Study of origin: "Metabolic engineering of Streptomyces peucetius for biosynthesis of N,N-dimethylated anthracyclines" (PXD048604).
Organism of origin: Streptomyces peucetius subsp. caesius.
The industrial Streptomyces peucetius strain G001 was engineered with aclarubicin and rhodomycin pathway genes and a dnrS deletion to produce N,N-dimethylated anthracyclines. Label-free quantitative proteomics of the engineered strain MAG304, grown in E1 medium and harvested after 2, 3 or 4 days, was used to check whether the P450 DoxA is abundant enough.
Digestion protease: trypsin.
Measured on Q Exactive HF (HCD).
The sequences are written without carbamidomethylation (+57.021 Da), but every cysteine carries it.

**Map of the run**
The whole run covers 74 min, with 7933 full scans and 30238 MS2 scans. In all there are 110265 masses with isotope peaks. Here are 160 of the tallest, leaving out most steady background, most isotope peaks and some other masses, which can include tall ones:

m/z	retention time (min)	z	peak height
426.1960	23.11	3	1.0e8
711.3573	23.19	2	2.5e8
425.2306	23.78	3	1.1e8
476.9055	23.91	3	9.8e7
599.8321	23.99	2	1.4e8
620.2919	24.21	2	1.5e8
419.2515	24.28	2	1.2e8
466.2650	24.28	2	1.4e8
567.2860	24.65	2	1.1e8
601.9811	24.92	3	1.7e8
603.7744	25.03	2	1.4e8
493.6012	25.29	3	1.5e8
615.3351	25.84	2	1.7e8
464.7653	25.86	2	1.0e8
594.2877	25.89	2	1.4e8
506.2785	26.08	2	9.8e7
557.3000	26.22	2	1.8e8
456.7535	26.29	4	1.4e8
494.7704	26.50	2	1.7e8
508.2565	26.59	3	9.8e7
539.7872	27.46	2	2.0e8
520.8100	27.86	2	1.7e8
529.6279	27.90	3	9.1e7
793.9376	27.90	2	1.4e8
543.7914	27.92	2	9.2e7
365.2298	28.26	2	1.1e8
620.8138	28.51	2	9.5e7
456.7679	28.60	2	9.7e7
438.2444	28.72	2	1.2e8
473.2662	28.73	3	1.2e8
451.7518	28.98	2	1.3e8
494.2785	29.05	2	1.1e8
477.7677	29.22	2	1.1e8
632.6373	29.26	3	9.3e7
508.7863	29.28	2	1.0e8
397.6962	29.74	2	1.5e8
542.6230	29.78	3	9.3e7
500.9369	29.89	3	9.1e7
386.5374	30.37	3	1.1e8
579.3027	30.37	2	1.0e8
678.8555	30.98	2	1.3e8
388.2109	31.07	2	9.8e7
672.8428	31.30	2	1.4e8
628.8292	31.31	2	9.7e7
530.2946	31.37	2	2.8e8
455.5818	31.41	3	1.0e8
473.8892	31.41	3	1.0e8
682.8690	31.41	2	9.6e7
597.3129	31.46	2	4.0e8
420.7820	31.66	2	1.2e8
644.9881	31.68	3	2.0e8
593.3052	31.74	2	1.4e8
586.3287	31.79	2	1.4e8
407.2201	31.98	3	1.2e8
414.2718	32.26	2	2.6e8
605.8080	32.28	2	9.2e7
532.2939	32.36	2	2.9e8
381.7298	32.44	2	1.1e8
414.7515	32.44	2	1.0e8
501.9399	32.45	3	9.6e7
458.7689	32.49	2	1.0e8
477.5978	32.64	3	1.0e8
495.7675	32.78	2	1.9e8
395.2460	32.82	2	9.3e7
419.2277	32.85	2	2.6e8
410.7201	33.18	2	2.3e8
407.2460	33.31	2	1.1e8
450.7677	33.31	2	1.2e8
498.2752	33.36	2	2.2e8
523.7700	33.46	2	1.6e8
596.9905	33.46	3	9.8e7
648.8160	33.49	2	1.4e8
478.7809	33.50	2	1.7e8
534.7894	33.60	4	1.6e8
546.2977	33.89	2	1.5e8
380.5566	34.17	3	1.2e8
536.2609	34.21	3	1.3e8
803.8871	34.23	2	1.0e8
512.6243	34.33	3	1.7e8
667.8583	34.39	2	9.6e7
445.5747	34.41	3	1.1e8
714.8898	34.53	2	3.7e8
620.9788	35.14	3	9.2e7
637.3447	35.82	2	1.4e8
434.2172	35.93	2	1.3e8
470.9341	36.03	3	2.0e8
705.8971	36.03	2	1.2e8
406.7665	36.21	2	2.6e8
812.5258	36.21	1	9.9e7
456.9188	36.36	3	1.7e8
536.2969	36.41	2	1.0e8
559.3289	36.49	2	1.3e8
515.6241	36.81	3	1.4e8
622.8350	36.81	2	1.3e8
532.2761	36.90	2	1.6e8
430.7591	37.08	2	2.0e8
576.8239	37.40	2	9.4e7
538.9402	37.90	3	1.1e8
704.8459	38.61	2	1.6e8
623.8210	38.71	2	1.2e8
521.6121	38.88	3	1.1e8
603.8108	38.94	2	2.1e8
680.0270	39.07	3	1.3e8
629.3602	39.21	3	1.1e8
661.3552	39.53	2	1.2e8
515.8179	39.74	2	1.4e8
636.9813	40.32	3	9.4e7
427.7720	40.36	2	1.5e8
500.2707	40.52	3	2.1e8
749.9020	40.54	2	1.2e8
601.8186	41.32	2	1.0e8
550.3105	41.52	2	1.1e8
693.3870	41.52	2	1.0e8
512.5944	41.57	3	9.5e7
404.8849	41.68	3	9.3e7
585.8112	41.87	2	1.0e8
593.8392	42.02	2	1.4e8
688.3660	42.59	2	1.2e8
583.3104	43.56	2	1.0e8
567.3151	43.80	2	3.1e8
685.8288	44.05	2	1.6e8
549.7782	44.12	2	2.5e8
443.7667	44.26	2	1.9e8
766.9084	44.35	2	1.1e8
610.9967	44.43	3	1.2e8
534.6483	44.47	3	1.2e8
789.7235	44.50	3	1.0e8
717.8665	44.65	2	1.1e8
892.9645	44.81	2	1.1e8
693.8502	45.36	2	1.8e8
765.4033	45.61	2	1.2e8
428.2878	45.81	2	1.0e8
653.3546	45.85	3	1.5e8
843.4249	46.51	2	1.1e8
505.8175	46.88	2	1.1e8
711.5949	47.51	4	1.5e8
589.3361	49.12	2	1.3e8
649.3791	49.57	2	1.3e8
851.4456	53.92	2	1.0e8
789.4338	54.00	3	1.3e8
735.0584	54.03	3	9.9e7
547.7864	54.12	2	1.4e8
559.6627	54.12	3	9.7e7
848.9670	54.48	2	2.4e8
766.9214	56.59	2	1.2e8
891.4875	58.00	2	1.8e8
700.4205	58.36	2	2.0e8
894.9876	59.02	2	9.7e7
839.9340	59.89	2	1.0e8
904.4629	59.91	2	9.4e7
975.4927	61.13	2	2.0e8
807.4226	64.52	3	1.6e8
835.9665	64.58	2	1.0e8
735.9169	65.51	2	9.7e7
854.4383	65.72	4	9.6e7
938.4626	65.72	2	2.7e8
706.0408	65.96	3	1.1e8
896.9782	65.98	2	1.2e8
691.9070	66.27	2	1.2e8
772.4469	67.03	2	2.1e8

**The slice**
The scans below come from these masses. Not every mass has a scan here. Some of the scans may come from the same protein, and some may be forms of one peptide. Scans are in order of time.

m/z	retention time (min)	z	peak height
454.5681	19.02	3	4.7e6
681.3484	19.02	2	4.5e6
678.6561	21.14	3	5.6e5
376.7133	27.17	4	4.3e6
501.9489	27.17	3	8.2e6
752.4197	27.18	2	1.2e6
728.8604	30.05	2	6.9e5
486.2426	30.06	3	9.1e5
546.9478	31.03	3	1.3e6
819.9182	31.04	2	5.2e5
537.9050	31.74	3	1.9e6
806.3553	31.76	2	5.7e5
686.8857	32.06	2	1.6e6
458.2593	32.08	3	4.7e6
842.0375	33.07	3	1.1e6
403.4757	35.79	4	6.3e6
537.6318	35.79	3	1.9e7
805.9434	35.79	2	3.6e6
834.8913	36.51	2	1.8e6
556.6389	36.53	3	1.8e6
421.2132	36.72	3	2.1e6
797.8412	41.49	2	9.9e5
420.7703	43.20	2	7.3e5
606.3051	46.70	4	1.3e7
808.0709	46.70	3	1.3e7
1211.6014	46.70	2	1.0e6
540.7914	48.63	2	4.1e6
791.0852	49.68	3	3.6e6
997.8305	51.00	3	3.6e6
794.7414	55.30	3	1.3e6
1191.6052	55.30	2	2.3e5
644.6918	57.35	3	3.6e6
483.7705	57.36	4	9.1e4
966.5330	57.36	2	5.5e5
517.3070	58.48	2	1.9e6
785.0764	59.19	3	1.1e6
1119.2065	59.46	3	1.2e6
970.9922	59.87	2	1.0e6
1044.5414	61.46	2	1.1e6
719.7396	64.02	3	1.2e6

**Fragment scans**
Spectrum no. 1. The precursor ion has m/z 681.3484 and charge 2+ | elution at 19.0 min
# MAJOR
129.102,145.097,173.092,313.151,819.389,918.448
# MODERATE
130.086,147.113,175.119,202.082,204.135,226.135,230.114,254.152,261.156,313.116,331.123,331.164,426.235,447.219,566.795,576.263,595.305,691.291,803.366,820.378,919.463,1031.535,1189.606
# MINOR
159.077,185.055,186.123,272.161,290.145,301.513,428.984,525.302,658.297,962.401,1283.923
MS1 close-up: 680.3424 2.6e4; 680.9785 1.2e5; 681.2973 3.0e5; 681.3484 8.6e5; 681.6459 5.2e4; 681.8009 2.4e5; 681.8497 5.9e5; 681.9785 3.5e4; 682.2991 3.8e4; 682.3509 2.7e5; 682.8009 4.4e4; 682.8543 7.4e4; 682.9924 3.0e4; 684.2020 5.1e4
Peak assignments: 147.113: y1 +K; 204.135: y2 +G; 261.156: y3 +G; 447.219: y5 +GE; 576.263: y6 +E; 691.291: y7 +D; 819.389: y8 +K; 918.448: y9 +V; 1031.535: y10 +I; 566.795: y11++ +T; 1189.606: y12 +G; 595.305: y12++; 173.092: b2 +TA; 230.114: b3 +G; 331.164: b4 +T; 129.102: y1-H2O; 130.086: y1-NH3; 186.123: y2-H2O; 313.151: b4-H2O; 426.235: b5-H2O; 525.302: b6-H2O; 145.097: a2; 159.077: int(GT); 272.161: int(GTI)
Suggested sequence: TAGTIVKDEGEGGK
P(correct): 99%
Other candidates: none in contention

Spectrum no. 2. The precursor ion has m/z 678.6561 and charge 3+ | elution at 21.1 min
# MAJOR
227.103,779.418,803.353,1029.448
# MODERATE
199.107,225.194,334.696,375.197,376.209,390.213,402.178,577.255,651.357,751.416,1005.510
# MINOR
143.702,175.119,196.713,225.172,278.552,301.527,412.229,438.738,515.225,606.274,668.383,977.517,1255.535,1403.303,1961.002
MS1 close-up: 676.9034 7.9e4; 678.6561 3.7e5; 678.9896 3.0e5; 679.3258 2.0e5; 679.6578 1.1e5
Peak assignments: nothing assigned
Suggested sequence: unassigned

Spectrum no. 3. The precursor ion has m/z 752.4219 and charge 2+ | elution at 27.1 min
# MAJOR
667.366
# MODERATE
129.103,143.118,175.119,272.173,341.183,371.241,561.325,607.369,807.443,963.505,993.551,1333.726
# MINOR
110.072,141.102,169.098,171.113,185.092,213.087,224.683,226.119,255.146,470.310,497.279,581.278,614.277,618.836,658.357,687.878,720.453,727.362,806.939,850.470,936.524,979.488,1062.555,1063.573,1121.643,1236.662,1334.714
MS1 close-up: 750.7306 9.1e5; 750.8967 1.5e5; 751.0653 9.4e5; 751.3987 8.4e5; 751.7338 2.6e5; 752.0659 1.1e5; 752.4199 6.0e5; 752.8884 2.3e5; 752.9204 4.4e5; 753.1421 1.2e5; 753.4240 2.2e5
Peak assignments: 175.119: y1 +R; 272.173: y2 +P; 371.241: y3 +V; 470.310: y4 +V; 607.369: y5 +H; 720.453: y6 +L; 936.524: y8 +SE; 993.551: y9 +G; 497.279: y9++; 1121.643: y10 +K; 561.325: y10++; 1236.662: y11 +D; 618.836: y11++; 1333.726: y12 +P; 667.366: y12++; 171.113: b2 +AV; 255.146: y2-NH3; 658.357: y12-H2O++; 143.118: a2; 185.092: int(PD-CO); 213.087: int(PD); 341.183: int(PDK); 614.277: int(PDKGSE); 110.072: immonium H
Suggested sequence: AVPDKGSELHVVPR
P(correct): 99%
Other candidates: none in contention

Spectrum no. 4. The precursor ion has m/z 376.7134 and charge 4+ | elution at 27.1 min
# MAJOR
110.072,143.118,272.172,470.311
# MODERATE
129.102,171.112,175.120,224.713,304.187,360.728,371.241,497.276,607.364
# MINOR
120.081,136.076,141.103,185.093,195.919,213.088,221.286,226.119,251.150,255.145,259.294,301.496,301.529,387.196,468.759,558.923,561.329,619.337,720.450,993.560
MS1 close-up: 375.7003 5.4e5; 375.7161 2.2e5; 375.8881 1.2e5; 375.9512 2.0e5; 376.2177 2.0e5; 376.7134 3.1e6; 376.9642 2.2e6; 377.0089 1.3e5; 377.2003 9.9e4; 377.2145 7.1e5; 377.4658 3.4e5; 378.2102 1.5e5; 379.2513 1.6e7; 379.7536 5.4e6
Same neutral mass as scan 3, at another charge and at about the same time. Shared peaks include scan 3's y2, y3, y4, y5, y6, y9, y9++ and y10++.
Peak assignments: 175.120: y1 +R; 272.172: y2 +P; 371.241: y3 +V; 470.311: y4 +V; 607.364: y5 +H; 304.187: y5++; 720.450: y6 +L; 360.728: y6++; 468.759: y8++ +SE; 993.560: y9 +G; 497.276: y9++; 561.329: y10++ +K; 171.112: b2 +AV; 255.145: y2-NH3; 143.118: a2; 185.093: int(PD-CO); 213.088: int(PD); 251.150: int(LH); 110.072: immonium H
Suggested sequence: AVPDKGSELHVVPR
P(correct): 99%
Other candidates: none in contention

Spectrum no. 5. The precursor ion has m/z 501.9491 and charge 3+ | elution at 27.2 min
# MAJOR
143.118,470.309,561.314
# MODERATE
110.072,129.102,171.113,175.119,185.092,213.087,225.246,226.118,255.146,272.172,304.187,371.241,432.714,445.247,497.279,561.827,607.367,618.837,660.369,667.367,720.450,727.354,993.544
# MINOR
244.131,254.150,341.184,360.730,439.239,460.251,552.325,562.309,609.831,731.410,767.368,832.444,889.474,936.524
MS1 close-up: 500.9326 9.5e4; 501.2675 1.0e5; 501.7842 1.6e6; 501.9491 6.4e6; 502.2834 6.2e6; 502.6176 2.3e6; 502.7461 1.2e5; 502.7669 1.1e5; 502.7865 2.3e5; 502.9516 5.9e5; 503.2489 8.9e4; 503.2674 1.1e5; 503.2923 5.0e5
The same neutral mass as scan 4, in a different charge state and at about the same time. Shared peaks include that scan's y3, y4, y5, y5++, y6, y6++, y9 and y9++.
Peak assignments: 175.119: y1 +R; 272.172: y2 +P; 371.241: y3 +V; 470.309: y4 +V; 607.367: y5 +H; 304.187: y5++; 720.450: y6 +L; 360.730: y6++; 936.524: y8 +SE; 993.544: y9 +G; 497.279: y9++; 618.837: y11++ +DK; 667.367: y12++ +P; 445.247: y12+++; 171.113: b2 +AV; 255.146: y2-NH3; 460.251: y8-NH3++; 552.325: y10-H2O++; 609.831: y11-H2O++; 143.118: a2; 185.092: int(PD-CO); 213.087: int(PD); 244.131: int(DK); 341.184: int(PDK); 110.072: immonium H
Suggested sequence: AVPDKGSELHVVPR
P(correct): 99%
Other candidates: none in contention

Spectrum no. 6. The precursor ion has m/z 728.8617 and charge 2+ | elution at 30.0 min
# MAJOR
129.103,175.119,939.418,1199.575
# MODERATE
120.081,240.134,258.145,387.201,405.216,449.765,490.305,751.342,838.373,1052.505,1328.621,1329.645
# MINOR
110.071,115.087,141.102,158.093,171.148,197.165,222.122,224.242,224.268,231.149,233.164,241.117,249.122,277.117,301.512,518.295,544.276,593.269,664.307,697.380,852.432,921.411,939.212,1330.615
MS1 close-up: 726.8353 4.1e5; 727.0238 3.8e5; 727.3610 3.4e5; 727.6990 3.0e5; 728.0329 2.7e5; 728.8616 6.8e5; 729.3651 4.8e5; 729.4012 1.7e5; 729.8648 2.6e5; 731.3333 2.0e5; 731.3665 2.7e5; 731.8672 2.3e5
Peak assignments: 175.119: y1 +R; 593.269: y5; 664.307: y6 +A; 751.342: y7 +S; 838.373: y8 +S; 939.418: y9 +T; 1052.505: y10 +I; 1199.575: y11 +F; 1328.621: y12 +E; 258.145: b2 +KE; 405.216: b3 +F; 518.295: b4 +I; 158.093: y1-NH3; 921.411: y9-H2O; 240.134: b2-H2O; 241.117: b2-NH3; 387.201: b3-H2O; 490.305: a4; 249.122: int(EF-CO); 277.117: int(EF); 120.081: immonium F
Suggested sequence: KEFITSSAATMDR
P(correct): 99%
Other candidates: none in contention

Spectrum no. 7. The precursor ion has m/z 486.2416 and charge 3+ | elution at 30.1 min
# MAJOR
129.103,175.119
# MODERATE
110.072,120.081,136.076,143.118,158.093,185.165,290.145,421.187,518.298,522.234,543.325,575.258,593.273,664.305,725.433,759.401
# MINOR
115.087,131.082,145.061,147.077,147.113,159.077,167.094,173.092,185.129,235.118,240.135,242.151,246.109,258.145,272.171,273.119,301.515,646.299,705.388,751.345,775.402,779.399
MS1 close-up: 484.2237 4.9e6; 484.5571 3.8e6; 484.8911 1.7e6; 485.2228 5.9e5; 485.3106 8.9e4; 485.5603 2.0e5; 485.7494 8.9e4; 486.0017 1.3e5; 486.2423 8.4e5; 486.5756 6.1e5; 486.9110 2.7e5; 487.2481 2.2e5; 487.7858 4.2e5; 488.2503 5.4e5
Same neutral mass as scan 6, in a different charge state and at about the same time. The peaks in common include that scan's b2, b4, y1, y5, y6 and y7.
Peak assignments: 175.119: y1 +R; 290.145: y2 +D; 421.187: y3 +M; 522.234: y4 +T; 593.273: y5 +A; 664.305: y6 +A; 751.345: y7 +S; 258.145: b2 +KE; 518.298: b4 +FI; 158.093: y1-NH3; 273.119: y2-NH3; 575.258: y5-H2O; 646.299: y6-H2O; 240.135: b2-H2O; 775.402: b7-H2O; 131.082: int(SA-CO); 159.077: int(SA); 173.092: int(AT); 246.109: int(SSA); 120.081: immonium F
Suggested sequence: KEFITSSAATMDR
P(correct): 99%
Other candidates: none in contention

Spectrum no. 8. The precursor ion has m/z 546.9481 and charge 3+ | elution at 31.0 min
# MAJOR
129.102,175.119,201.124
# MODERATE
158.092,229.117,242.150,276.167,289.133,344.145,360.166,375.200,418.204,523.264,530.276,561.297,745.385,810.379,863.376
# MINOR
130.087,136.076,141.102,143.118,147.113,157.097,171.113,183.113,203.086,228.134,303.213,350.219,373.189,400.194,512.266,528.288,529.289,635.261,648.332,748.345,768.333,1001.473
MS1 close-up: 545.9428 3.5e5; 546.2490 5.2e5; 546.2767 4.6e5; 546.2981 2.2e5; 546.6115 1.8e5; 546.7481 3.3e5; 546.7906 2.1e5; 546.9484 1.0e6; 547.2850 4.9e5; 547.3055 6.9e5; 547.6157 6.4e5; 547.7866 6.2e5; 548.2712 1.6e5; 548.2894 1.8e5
Peak assignments: 147.113: y1 +K; 375.200: y5; 561.297: y7 +SV; 648.332: y8 +S; 745.385: y9 +P; 157.097: b2 +GV; 130.087: y1-NH3; 129.102: a2; 350.219: int(IVH)
Suggested sequence: GVIVHMEQPSSVGGGGK
P(correct): 90%
Other candidates: none in contention

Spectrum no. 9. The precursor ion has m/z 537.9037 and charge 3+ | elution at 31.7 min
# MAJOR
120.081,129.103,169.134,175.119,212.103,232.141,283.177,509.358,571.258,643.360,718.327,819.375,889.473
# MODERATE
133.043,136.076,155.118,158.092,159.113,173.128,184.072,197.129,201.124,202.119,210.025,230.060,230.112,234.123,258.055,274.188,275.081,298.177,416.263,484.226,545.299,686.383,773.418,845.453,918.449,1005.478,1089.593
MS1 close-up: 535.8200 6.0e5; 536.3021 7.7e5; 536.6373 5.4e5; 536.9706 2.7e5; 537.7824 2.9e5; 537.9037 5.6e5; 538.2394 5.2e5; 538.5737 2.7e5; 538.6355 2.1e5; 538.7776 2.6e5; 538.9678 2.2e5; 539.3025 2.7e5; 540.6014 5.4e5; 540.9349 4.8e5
Peak assignments: 175.119: y1 +R; 232.141: y2 +G; 484.226: y4 +HD; 571.258: y5 +S; 718.327: y6 +F; 819.375: y7 +T; 918.449: y8 +V; 1005.478: y9 +S; 275.081: b2 +CN; 158.092: y1-NH3; 258.055: b2-NH3; 133.043: a1; 120.081: immonium F
Suggested sequence: CNFGQSVTFSHDGR
P(correct): 99%
Other candidates: none in contention
Further peaks fit a co-eluting peptide: AGTVPVTVTEKDGALR (3+, m/z 538.63): 230.112: b3; 416.263: y4; 889.473: y8; 1089.593: y10

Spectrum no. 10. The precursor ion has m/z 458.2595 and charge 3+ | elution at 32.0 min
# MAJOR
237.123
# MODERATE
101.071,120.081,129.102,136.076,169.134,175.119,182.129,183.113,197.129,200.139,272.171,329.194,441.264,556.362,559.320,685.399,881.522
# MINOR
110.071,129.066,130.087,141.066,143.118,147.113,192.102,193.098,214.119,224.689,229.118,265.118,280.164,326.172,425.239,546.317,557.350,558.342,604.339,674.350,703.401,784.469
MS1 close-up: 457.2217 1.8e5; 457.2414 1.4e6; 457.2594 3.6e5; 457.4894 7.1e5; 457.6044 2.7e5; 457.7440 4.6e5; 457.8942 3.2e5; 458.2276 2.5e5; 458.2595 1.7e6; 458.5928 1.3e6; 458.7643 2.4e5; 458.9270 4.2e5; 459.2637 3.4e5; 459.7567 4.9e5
Peak assignments: 175.119: y1 +R; 329.194: y3 +PG; 556.362: y5 +VK; 685.399: y6 +E; 784.469: y7 +V; 881.522: y8 +P; 441.264: y8++; 265.118: b2 +TY; 546.317: y10-NH3++; 237.123: a2; 169.134: int(VP-CO); 197.129: int(VP); 229.118: int(VE); 326.172: int(PVE); 425.239: int(VPVE); 101.071: immonium Q; 136.076: immonium Y
Suggested sequence: TYQVPVEVKPGR
P(correct): 99%
Other candidates: none in contention

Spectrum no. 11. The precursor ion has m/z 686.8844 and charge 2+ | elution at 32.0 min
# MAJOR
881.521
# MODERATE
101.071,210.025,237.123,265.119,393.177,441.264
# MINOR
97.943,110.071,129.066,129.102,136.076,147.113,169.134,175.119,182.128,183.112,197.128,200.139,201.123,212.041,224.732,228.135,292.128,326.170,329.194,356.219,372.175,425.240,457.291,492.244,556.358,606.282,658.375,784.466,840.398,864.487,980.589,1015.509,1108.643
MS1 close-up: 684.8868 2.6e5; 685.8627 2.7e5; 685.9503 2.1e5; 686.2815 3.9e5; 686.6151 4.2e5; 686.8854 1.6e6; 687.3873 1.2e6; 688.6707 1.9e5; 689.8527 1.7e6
Same neutral mass as scan 10, at another charge and at about the same time. The peaks in common include that scan's b2, y1, y3, y5, y7, y8 and y8++.
Peak assignments: 175.119: y1 +R; 329.194: y3 +PG; 457.291: y4 +K; 556.358: y5 +V; 784.466: y7 +VE; 881.521: y8 +P; 441.264: y8++; 980.589: y9 +V; 1108.643: y10 +Q; 265.119: b2 +TY; 393.177: b3 +Q; 492.244: b4 +V; 864.487: y8-NH3; 237.123: a2; 169.134: int(VP-CO); 197.128: int(VP); 200.139: int(QV-CO); 228.135: int(QV); 292.128: int(YQ); 326.170: int(PVE); 425.240: int(VPVE); 101.071: immonium Q; 136.076: immonium Y
Suggested sequence: TYQVPVEVKPGR
P(correct): 99%
Other candidates: none in contention

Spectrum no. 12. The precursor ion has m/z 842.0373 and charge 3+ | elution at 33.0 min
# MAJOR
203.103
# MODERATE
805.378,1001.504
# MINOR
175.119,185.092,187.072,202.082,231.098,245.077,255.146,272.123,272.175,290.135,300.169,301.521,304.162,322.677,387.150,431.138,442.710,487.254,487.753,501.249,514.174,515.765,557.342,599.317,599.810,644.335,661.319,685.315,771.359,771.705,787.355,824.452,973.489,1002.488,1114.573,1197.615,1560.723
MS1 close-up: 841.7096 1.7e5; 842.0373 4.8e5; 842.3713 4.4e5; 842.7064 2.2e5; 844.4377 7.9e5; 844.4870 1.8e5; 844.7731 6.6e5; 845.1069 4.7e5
Peak assignments: 203.103: y2 +PS; 290.135: y3 +S; 300.169: b2 +IW; 661.319: b5 +SHH; 805.378: b7 +GS; 1001.504: b9 +PV; 501.249: b9++; 1114.573: b10 +L; 1560.723: b14; 185.092: y2-H2O; 272.123: y3-H2O; 387.150: y4-NH3; 787.355: b7-H2O; 442.710: b8-H2O++; 1197.615: b11-H2O; 599.317: b11-H2O++; 272.175: a2; 187.072: int(GE); 202.082: int(NS); 231.098: int(TE); 245.077: int(ED); 431.138: int(DGEE)
Suggested sequence: IWSHHGSPVLTETDGEEDENSPS picked at isotope +1
P(correct): 85%
Other candidates: none in contention

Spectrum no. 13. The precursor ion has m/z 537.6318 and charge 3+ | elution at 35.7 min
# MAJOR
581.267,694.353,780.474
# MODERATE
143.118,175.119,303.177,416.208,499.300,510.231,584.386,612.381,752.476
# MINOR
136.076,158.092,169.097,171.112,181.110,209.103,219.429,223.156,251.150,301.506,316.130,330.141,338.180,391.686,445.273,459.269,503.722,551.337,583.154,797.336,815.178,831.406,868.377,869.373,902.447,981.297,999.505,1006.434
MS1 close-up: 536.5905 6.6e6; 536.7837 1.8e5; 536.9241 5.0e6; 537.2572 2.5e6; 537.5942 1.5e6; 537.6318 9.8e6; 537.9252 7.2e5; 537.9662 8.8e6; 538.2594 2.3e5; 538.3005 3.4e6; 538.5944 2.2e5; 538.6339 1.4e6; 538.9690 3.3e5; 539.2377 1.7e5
Peak assignments: 175.119: y1 +R; 510.231: y4 +YGD; 581.267: y5 +A; 694.353: y6 +L; 831.406: y7 +H; 416.208: y7++; 902.447: y8 +A; 999.505: y9 +P; 499.300: b4; 612.381: b5 +I; 780.474: b7 +PA; 459.269: b8++ +H; 551.337: b10++ +LA; 158.092: y1-NH3; 330.141: y3-NH3; 584.386: a5; 752.476: a7; 169.097: int(PA); 181.110: int(AH-CO); 209.103: int(AH); 223.156: int(HL-CO); 251.150: int(HL); 136.076: immonium Y
Suggested sequence: RQLTIPAHLAYGDR
P(correct): 99%
Other candidates: none in contention

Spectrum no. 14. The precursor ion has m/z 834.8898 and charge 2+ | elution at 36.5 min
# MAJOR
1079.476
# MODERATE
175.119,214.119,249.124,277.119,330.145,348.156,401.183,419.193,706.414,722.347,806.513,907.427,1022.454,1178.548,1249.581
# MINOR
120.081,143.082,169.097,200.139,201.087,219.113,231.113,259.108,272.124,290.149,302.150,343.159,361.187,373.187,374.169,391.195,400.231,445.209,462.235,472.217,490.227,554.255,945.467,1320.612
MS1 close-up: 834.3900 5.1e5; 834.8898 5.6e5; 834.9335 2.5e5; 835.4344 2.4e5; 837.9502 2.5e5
Peak assignments: nothing assigned
Suggested sequence: no confident match

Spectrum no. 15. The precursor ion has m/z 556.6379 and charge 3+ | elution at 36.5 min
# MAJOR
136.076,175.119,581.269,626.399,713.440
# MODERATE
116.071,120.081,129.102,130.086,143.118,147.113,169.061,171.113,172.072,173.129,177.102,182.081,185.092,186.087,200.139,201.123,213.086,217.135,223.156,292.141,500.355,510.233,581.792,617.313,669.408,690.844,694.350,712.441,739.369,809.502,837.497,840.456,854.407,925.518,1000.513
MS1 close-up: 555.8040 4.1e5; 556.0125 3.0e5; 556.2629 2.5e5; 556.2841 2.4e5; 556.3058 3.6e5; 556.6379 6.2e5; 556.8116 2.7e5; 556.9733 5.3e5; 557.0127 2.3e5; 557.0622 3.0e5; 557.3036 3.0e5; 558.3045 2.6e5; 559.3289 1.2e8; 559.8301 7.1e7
Peak assignments: nothing assigned
Suggested sequence: unidentified

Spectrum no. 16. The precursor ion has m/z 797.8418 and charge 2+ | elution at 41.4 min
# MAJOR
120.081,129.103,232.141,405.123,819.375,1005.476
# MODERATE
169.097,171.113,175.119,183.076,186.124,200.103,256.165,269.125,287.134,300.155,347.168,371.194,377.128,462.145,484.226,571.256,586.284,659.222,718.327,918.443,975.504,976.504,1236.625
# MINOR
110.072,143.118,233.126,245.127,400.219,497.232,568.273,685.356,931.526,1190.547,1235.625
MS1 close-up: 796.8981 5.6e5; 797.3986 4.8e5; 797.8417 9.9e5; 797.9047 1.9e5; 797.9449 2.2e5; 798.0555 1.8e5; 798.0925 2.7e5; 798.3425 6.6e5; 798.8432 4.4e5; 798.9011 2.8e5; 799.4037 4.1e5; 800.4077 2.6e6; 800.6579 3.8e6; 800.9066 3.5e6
Against scan 9, the neutral mass is about 17.02 Da lighter. Recurring here: that scan's y1, y2, y4, y5, y6, y7, y8 and y9.
Peak assignments: 175.119: y1 +R; 232.141: y2 +G; 347.168: y3 +D; 484.226: y4 +H; 571.256: y5 +S; 718.327: y6 +F; 819.375: y7 +T; 918.443: y8 +V; 1005.476: y9 +S; 1190.547: y11 +GQ; 405.123: b3 +CN(-17.03)F; 462.145: b4 +G; 659.222: b6-H2O; 377.128: a3; 110.072: immonium H; 120.081: immonium F
Suggested sequence: CN(-17.03)FGQSVTFSHDGR
P(correct): 75%
Other candidates: none in contention

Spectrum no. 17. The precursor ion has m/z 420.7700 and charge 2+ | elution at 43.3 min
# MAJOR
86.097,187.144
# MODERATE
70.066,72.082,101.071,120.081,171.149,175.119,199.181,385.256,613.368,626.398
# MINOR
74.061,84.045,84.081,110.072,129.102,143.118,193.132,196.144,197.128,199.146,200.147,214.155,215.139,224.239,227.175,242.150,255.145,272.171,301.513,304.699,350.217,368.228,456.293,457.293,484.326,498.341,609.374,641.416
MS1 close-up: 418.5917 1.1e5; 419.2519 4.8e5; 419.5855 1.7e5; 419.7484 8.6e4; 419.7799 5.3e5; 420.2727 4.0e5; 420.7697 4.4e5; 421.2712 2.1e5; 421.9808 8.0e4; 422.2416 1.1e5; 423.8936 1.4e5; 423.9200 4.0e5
Peak assignments: 175.119: y1 +R; 385.256: y3 +PL; 498.341: y4 +L; 626.398: y5 +Q; 215.139: b2 +TL; 368.228: y3-NH3; 609.374: y5-NH3; 197.128: b2-H2O; 74.061: a1; 187.144: a2; 214.155: int(LQ-CO); 242.150: int(LQ); 70.066: immonium P; 84.045: immonium Q-NH3; 86.097: immonium L/I; 101.071: immonium Q
Suggested sequence: TLQLPLR
P(correct): 70%
Other candidates: none in contention

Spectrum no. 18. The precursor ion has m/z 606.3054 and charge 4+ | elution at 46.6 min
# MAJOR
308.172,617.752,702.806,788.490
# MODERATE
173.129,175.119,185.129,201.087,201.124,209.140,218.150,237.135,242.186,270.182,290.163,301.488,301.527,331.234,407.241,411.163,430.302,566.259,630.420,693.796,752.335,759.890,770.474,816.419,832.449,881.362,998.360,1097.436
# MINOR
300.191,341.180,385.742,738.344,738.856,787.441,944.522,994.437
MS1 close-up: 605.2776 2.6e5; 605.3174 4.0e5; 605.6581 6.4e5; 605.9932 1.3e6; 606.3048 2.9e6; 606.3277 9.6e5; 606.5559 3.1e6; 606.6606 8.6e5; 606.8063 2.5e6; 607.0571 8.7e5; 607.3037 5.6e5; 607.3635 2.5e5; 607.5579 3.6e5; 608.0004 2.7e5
Peak assignments: 218.150: y2 +AK; 331.234: y3 +L; 430.302: y4 +V; 630.420: y6 +SL; 788.490: y8 +GT; 308.172: b3 +AVH; 407.241: b4 +V; 881.362: b8; 566.259: b10++ +LH; 702.806: b13++ +GTD; 752.335: b14++ +V; 201.124: y2-NH3; 770.474: y8-H2O; 385.742: y8-H2O++; 290.163: b3-H2O; 693.796: b13-H2O++; 185.129: int(LA); 209.140: int(VH-CO); 237.135: int(VH); 300.191: int(SLV); 411.163: int(HGTD)
Suggested sequence: AVHVEDDDLHGTDVMGTSLVLAK
P(correct): 99%
Other candidates: none in contention

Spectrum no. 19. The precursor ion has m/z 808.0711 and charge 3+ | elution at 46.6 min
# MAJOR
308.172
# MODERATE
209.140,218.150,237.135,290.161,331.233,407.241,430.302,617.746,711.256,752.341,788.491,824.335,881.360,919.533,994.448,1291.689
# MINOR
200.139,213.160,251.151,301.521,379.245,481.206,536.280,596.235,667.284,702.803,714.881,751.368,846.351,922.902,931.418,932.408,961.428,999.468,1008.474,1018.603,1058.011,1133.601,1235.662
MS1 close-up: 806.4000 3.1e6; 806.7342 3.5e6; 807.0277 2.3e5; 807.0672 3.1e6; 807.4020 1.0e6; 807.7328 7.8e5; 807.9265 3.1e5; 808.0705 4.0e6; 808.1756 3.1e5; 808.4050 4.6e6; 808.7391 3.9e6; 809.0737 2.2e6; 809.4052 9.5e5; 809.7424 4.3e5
The same neutral mass as scan 18, at another charge and at about the same time. The peaks in common include scan 18's b4, b8, b13++, b14++, y2, y3, y4 and y8.
Peak assignments: 218.150: y2 +AK; 331.233: y3 +L; 430.302: y4 +V; 788.491: y8; 919.533: y9 +M; 1018.603: y10 +V; 1133.601: y11 +D; 1291.689: y13 +GT; 714.881: y14++ +H; 1008.474: y19++; 1058.011: y20++ +V; 751.368: y21+++ +H; 308.172: b3 +AVH; 407.241: b4 +V; 536.280: b5 +E; 881.360: b8 +DDD; 994.448: b9 +L; 702.803: b13++; 752.341: b14++ +V; 200.139: y2-H2O; 999.468: y19-H2O++; 290.161: b3-H2O; 931.418: b18-H2O++; 379.245: a4; 209.140: int(VH-CO); 213.160: int(LV); 237.135: int(VH); 251.151: int(LH); 481.206: int(HVED)
Suggested sequence: AVHVEDDDLHGTDVMGTSLVLAK
P(correct): 99%
Other candidates: none in contention

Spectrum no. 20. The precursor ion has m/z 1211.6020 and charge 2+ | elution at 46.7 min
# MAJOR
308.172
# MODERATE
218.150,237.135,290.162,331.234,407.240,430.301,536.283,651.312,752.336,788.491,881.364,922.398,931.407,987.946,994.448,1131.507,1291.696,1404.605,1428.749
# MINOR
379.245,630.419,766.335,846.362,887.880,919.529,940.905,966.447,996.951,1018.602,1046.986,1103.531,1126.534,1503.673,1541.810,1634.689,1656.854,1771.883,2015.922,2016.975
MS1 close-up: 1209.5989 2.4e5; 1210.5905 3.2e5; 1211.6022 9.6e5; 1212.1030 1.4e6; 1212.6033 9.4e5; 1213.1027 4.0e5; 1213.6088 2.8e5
The same neutral mass as scan 19, at another charge and at about the same time. Recurring here: that scan's b14++, y2, y3, y4, y8, y9, y10 and y13.
Peak assignments: 218.150: y2 +AK; 331.234: y3 +L; 430.301: y4 +V; 630.419: y6 +SL; 788.491: y8 +GT; 919.529: y9 +M; 1018.602: y10 +V; 1291.696: y13 +GTD; 1428.749: y14 +H; 1656.854: y16 +DL; 1771.883: y17 +D; 1126.534: y21++; 308.172: b3 +AVH; 407.240: b4 +V; 536.283: b5 +E; 651.312: b6 +D; 766.335: b7 +D; 881.364: b8 +D; 994.448: b9 +L; 1131.507: b10 +H; 1404.605: b13 +GTD; 1503.673: b14 +V; 752.336: b14++; 1634.689: b15 +M; 846.362: b16++ +G; 996.951: b19++ +TSL; 290.162: b3-H2O; 887.880: b17-H2O++; 931.407: b18-H2O++; 987.946: b19-H2O++; 379.245: a4; 966.447: a9; 237.135: int(VH)
Suggested sequence: AVHVEDDDLHGTDVMGTSLVLAK
P(correct): 99%
Other candidates: none in contention

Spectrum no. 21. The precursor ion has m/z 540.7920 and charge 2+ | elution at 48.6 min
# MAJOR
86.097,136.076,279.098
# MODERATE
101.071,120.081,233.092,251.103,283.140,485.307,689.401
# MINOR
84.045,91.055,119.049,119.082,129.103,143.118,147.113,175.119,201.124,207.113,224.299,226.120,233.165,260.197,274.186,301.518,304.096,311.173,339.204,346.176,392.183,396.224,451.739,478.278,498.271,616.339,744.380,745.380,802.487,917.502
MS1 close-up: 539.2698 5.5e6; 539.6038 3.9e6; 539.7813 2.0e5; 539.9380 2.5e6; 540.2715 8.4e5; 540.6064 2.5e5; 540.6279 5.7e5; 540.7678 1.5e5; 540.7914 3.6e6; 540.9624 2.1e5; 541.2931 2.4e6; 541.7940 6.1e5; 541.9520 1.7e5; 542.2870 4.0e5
Peak assignments: 147.113: y1 +K; 260.197: y2 +L; 485.307: y4 +PQ; 689.401: y6 +FG; 802.487: y7 +L; 917.502: y8 +D; 279.098: b2 +YD; 392.183: b3 +L; 129.103: y1-H2O; 251.103: a2; 226.120: int(PQ); 283.140: int(GPQ); 339.204: int(PQL); 396.224: int(GPQL); 84.045: immonium Q-NH3; 86.097: immonium L/I; 101.071: immonium Q; 120.081: immonium F; 136.076: immonium Y
Suggested sequence: YDLFGPQLK
P(correct): 99%
Other candidates: none in contention

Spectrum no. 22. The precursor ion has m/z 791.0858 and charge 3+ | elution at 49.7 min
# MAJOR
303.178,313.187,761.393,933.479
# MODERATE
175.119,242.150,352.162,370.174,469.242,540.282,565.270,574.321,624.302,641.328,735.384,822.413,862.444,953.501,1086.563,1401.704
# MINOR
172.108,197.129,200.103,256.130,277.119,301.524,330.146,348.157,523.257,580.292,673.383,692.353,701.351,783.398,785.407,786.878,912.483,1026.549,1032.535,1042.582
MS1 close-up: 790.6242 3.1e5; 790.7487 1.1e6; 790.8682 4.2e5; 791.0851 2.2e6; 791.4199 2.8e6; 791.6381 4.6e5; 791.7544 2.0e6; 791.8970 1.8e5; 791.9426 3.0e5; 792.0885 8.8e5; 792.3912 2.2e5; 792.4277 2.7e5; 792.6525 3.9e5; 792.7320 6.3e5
Peak assignments: 574.321: y6; 673.383: y7 +V; 912.483: y18++; 200.103: b2 +QA; 330.146: b3-NH3; 172.108: a2
Suggested sequence: QAFEALLEHESGGSKLVGGLAEK picked at isotope +1
P(correct): 60%
Other candidates: none in contention

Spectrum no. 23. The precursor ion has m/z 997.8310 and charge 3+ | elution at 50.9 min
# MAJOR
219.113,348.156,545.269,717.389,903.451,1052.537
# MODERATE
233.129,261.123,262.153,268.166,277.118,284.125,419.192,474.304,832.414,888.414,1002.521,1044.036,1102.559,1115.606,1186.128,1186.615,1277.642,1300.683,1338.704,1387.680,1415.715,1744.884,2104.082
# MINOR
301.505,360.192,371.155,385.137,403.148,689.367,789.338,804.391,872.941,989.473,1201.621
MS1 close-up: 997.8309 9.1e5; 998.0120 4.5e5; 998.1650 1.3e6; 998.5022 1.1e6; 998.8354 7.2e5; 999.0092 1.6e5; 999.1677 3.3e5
Peak assignments: 262.153: y2 +SR; 474.304: y4 +VI; 717.389: y7 +GAD; 832.414: y8 +D; 903.451: y9 +A; 1002.521: y10 +V; 1115.606: y11 +I; 1300.683: y13 +GQ; 1415.715: y14 +D; 1744.884: y17 +SNK; 872.941: y17++; 2104.082: y20 +PYV; 1052.537: y20++; 1186.128: y23++ +PAV; 219.113: b2 +AF; 348.156: b3 +E; 419.192: b4 +A; 789.338: b8; 888.414: b9 +V; 233.129: int(PY-CO); 261.123: int(PY); 268.166: int(PAV); 277.118: int(FE); 284.125: int(DPA); 360.192: int(VPY); 371.155: int(ASDP); 403.148: int(EASD); 689.367: int(PYVSNK)
Suggested sequence: AFEASDPAVPYVSNKDGQIVADGADVISR
P(correct): 99%
Other candidates: none in contention

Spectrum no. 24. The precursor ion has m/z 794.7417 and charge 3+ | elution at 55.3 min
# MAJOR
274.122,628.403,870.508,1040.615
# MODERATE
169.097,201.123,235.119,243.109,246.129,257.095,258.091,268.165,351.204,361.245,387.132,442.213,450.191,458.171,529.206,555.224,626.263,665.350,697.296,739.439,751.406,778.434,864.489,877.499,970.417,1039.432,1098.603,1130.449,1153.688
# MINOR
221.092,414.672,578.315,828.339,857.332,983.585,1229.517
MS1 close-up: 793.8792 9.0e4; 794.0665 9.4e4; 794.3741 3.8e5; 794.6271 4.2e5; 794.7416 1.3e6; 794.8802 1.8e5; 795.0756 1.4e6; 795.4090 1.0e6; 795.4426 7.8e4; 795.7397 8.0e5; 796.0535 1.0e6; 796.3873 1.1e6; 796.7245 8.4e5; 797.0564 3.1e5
Peak assignments: 361.245: y3 +TIK; 628.403: y6 +PAV; 870.508: y8 +NQ; 983.585: y9 +I; 1040.615: y10 +G; 1153.688: y11 +L; 274.122: b2 +LC; 442.213: b4 +PA; 828.339: b7 +PCE; 970.417: b9 +AA; 1130.449: b10 +C; 1229.517: b11 +V; 739.439: y7-NH3; 246.129: a2; 169.097: int(PA); 201.123: int(VT); 243.109: int(NQ); 258.091: int(CP); 268.165: int(PAV); 387.132: int(PCE); 458.171: int(APCE); 529.206: int(PCEAA); 555.224: int(PAPCE); 626.263: int(PAPCEA)
Suggested sequence: LCPAPCEAACVLGINQPAVTIK
P(correct): 99%
Other candidates: none in contention

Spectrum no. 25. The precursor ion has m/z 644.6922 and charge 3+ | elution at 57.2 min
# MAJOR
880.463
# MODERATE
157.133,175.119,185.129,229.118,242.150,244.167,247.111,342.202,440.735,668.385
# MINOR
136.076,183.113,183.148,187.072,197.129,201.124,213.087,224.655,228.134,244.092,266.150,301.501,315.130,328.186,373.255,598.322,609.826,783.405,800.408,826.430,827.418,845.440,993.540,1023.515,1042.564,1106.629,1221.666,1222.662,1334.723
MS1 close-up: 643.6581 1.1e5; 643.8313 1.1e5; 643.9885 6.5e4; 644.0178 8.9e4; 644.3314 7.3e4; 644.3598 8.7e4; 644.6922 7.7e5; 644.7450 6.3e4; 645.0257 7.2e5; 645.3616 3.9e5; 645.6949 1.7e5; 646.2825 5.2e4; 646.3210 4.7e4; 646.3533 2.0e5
Peak assignments: 175.119: y1 +R; 373.255: y3 +VV; 668.385: y6 +TGH; 783.405: y7 +D; 880.463: y8 +P; 440.735: y8++; 993.540: y9 +L; 1106.629: y10 +L; 1221.666: y11 +D; 1334.723: y12 +L; 185.129: b2 +LA; 242.150: b3 +G; 598.322: b7; 826.430: b9 +LD; 157.133: a2; 187.072: int(GE); 201.124: int(LD-CO); 213.087: int(PD); 228.134: int(GAV); 229.118: int(LD); 244.092: int(GEG); 315.130: int(AGEG); 328.186: int(VLD); 342.202: int(LDL); 1222.662: y11 13C
Suggested sequence: LAGEGAVLDLLPDTGHVVR
P(correct): 99%
Other candidates: none in contention

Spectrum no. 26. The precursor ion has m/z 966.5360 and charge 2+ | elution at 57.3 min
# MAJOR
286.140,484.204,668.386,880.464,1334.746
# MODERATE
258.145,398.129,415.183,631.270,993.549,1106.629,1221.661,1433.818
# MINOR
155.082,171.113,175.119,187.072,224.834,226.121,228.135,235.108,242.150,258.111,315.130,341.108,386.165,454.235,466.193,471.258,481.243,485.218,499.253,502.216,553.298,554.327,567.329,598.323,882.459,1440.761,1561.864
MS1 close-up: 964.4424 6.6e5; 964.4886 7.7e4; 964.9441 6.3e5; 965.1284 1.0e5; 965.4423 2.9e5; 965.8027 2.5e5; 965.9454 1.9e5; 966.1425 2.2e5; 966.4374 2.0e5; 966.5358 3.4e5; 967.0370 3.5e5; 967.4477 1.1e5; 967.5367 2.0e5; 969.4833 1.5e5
The same neutral mass as scan 25, at another charge and at about the same time. Recurring here: that scan's b7, y1, y6, y8, y9, y10, y11 and y12.
Peak assignments: 175.119: y1 +R; 668.386: y6; 880.464: y8 +PD; 993.549: y9 +L; 1106.629: y10 +L; 1221.661: y11 +D; 1334.746: y12 +L; 1433.818: y13 +V; 1561.864: y15 +GA; 242.150: b3 +LAG; 499.253: b6 +EGA; 598.323: b7 +V; 481.243: b6-H2O; 471.258: a6; 171.113: int(AV); 187.072: int(GE); 228.135: int(GAV); 258.111: int(AGE); 315.130: int(AGEG)
Suggested sequence: LAGEGAVLDLLPDTGHVVR
P(correct): 99%
Other candidates: none in contention

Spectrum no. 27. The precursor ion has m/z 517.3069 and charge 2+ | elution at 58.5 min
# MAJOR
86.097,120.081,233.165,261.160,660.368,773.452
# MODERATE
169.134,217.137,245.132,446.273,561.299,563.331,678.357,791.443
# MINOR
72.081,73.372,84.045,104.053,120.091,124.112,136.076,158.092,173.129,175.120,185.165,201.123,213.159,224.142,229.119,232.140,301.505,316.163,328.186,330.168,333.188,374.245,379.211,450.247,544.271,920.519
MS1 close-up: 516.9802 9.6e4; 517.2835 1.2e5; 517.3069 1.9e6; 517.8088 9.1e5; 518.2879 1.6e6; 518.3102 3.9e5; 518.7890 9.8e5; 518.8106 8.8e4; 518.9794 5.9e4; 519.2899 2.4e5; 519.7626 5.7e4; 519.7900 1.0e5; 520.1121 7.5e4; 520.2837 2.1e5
Peak assignments: 175.120: y1 +R; 232.140: y2 +G; 333.188: y3 +T; 446.273: y4 +L; 561.299: y5 +D; 660.368: y6 +V; 773.452: y7 +L; 920.519: y8 +F; 261.160: b2 +LF; 374.245: b3 +L; 158.092: y1-NH3; 316.163: y3-NH3; 544.271: y5-NH3; 233.165: a2; 185.165: int(LV-CO); 201.123: int(DL-CO); 213.159: int(LV); 229.119: int(DL); 328.186: int(LVD); 330.168: int(DLT); 72.081: immonium V; 86.097: immonium L/I; 120.081: immonium F
Suggested sequence: LFLVDLTGR
P(correct): 99%
Other candidates: none in contention

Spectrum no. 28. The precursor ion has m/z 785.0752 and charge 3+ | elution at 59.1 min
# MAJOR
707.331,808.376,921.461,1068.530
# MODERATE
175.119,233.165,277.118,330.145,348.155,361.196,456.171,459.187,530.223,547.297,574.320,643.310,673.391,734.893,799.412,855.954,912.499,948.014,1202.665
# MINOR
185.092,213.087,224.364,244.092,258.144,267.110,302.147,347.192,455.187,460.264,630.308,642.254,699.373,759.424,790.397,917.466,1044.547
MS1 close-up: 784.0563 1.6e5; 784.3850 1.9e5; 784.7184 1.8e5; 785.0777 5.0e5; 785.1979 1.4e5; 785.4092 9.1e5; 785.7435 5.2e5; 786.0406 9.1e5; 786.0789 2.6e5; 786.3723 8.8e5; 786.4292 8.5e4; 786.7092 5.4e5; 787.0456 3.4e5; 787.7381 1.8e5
Peak assignments: 347.192: y3 +AEK; 574.320: y6 +GGL; 673.391: y7 +V; 1202.665: y13; 734.893: y15++ +HE; 799.412: y16++ +E; 855.954: y17++ +L; 912.499: y18++ +L; 948.014: y19++ +A; 330.145: b3 +(-17.03)-QAF; 459.187: b4 +E; 530.223: b5 +A; 643.310: b6 +L; 258.144: y2-H2O; 302.147: a3; 348.155: int(AFE)
Suggested sequence: (-17.03)-QAFEALLEHESGGSKLVGGLAEK
P(correct): 90%
Other candidates: none in contention
Further peaks fit a co-eluting peptide: QTNEWKDGESLFLTCSVWR (3+, m/z 786.04): 175.119: y1; 361.196: y2; 460.264: y3; 547.297: y4; 707.331: y5; 808.376: y6; 921.461: y7; 1068.530: y8

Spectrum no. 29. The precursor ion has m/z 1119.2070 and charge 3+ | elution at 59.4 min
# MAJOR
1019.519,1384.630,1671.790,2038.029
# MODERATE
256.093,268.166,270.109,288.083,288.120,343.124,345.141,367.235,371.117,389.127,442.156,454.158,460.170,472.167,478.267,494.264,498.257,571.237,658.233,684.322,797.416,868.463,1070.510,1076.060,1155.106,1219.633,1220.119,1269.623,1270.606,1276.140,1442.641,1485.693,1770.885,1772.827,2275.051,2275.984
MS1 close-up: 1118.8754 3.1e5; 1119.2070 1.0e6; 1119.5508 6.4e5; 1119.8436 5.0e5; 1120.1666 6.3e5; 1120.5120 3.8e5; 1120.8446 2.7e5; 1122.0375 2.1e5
Peak assignments: 478.267: y4; 797.416: y6 +RY; 868.463: y7 +A; 1269.623: y11; 1384.630: y12 +D; 1671.790: y15 +SVT; 1770.885: y16 +V; 2038.029: y19 +PAV; 1019.519: y19++; 1076.060: y20++ +L; 1155.106: y22++ +AS; 1219.633: y23++ +E; 1276.140: y24++ +L; 288.083: b3 +DGD; 389.127: b4 +T; 460.170: b5 +A; 1485.693: b15; 684.322: y12-NH3++; 371.117: b4-H2O; 442.156: b5-H2O; 658.233: b7-H2O; 268.166: int(PAV); 270.109: int(DTA-H2O); 288.120: int(DTA); 345.141: int(SEQ); 367.235: int(PAVV)
Suggested sequence: DGDTASEQLEASLPAVVSVTDQSGEARYPSFK picked at isotope +1
P(correct): 98%
Other candidates: none in contention

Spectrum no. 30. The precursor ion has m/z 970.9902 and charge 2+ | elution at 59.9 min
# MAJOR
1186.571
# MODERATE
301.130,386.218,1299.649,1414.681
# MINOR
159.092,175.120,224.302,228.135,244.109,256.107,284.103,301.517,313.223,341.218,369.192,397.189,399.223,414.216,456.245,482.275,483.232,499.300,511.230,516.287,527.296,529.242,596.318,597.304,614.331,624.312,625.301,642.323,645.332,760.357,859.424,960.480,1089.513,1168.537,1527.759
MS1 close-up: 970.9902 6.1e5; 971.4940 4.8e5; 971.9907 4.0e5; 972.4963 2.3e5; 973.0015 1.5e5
Peak assignments: 175.120: y1 +R; 516.287: y5; 645.332: y6 +E; 760.357: y7 +D; 859.424: y8 +V; 960.480: y9 +T; 1089.513: y10 +E; 1186.571: y11 +P; 1299.649: y12 +L; 1414.681: y13 +D; 1527.759: y14 +I; 244.109: b2 +WG; 301.130: b3 +G; 414.216: b4 +L; 527.296: b5 +I; 642.323: b6 +D; 624.312: b6-H2O; 386.218: a4; 499.300: a5; 614.331: a6; 228.135: int(GGL); 341.218: int(GGLI); 399.223: int(GLID); 159.092: immonium W
Suggested sequence: WGGLIDLPETVDEQAAAR
P(correct): 99%
Other candidates: none in contention

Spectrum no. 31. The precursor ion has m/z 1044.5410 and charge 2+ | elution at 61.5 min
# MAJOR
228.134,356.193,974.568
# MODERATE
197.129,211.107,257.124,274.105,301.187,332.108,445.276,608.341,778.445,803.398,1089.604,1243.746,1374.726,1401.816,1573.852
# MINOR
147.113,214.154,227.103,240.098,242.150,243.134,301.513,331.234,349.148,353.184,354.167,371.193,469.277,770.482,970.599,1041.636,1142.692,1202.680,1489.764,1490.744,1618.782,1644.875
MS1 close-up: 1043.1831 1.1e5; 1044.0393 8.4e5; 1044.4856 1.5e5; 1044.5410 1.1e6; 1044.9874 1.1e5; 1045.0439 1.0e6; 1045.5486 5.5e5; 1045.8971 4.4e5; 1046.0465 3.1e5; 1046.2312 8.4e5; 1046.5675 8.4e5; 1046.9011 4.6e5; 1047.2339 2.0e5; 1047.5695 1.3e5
Peak assignments: nothing assigned
Suggested sequence: no confident match

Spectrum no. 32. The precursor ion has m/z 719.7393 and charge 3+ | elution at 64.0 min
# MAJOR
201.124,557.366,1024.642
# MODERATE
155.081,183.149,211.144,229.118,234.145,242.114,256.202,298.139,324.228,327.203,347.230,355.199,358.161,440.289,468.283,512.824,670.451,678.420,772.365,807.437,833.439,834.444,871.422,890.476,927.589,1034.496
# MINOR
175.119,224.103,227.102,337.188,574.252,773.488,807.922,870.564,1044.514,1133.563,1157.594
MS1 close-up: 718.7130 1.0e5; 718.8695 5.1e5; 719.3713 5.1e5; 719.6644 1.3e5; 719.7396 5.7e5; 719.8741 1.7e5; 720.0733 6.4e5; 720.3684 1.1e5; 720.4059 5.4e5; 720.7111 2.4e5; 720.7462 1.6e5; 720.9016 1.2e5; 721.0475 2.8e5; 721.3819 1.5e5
Peak assignments: 234.145: y2 +SK; 347.230: y3 +I; 557.366: y5 +PI; 670.451: y6 +L; 870.564: y8 +SL; 927.589: y9 +G; 1024.642: y10 +P; 512.824: y10++; 772.365: b6; 1034.496: b8 +VY; 1133.563: b9 +V; 211.144: b2-NH3; 155.081: int(PG); 201.124: int(SL); 224.103: int(PGS-H2O); 229.118: int(EV); 242.114: int(PGS); 324.228: int(LLP); 355.199: int(PGSL); 468.283: int(PGSLL)
Suggested sequence: VKDWNEVYVPGSLLPIISK
P(correct): 99%
Other candidates: none in contention

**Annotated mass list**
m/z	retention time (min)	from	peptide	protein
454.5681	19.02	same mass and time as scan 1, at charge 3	TAGTIVKDEGEGGK	Electron transfer flavoprotein subunit beta (A0ABY6I383)
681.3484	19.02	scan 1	TAGTIVKDEGEGGK	Electron transfer flavoprotein subunit beta (A0ABY6I383)
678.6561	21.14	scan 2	unknown	-
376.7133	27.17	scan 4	AVPDKGSELHVVPR	-
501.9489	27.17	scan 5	AVPDKGSELHVVPR	-
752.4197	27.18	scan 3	AVPDKGSELHVVPR	-
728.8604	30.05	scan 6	KEFITSSAATMDR	-
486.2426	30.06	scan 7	KEFITSSAATMDR	-
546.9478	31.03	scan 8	GVIVHMEQPSSVGGGGK	-
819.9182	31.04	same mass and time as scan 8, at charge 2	GVIVHMEQPSSVGGGGK	-
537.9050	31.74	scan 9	CNFGQSVTFSHDGR	Ferric nitrobindin-like protein (A0ABY6I7N0)
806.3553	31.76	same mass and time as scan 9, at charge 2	CNFGQSVTFSHDGR	Ferric nitrobindin-like protein (A0ABY6I7N0)
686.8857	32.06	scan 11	TYQVPVEVKPGR	-
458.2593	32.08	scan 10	TYQVPVEVKPGR	-
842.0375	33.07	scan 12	IWSHHGSPVLTETDGEEDENSPS picked at isotope +1	-
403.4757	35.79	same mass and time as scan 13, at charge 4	RQLTIPAHLAYGDR	-
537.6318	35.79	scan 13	RQLTIPAHLAYGDR	-
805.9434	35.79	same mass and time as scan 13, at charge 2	RQLTIPAHLAYGDR	-
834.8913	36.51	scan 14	unknown	-
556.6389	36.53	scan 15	unknown	-
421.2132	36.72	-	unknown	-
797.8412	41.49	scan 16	CN(-17.03)FGQSVTFSHDGR (uncertain)	Ferric nitrobindin-like protein (A0ABY6I7N0), if the peptide is right
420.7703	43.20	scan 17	TLQLPLR (uncertain)	-
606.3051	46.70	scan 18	AVHVEDDDLHGTDVMGTSLVLAK	Electron transfer flavoprotein subunit beta (A0ABY6I383)
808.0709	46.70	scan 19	AVHVEDDDLHGTDVMGTSLVLAK	Electron transfer flavoprotein subunit beta (A0ABY6I383)
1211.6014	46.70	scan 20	AVHVEDDDLHGTDVMGTSLVLAK	Electron transfer flavoprotein subunit beta (A0ABY6I383)
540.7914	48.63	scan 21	YDLFGPQLK	-
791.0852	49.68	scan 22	QAFEALLEHESGGSKLVGGLAEK picked at isotope +1 (uncertain)	-
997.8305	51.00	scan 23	AFEASDPAVPYVSNKDGQIVADGADVISR	-
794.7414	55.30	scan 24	LCPAPCEAACVLGINQPAVTIK	Glutamate synthase subunit beta (A0ABY6I3K6)
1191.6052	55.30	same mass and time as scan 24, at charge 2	LCPAPCEAACVLGINQPAVTIK	Glutamate synthase subunit beta (A0ABY6I3K6)
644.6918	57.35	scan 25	LAGEGAVLDLLPDTGHVVR	-
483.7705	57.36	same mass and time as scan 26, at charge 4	LAGEGAVLDLLPDTGHVVR	-
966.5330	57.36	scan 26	LAGEGAVLDLLPDTGHVVR	-
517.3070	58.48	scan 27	LFLVDLTGR	-
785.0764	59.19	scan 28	(-17.03)-QAFEALLEHESGGSKLVGGLAEK	-
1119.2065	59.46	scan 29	DGDTASEQLEASLPAVVSVTDQSGEARYPSFK picked at isotope +1	Electron transfer flavoprotein subunit beta (A0ABY6I383)
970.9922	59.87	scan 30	WGGLIDLPETVDEQAAAR	-
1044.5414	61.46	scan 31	unknown	-
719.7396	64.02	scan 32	VKDWNEVYVPGSLLPIISK	Glutamate synthase subunit beta (A0ABY6I3K6)

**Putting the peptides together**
- Scans 1, 18, 19, 20 and 29: 3 peptides of Electron transfer flavoprotein subunit beta (OGH68_04230, A0ABY6I383). These scans cover residues 84-106, 161-192 and 236-249 of its 261 residues.
- Scans 24 and 32: 2 peptides of Glutamate synthase subunit beta (OGH68_08785, A0ABY6I3K6). These scans cover residues 24-42 and 97-118 of its 486 residues.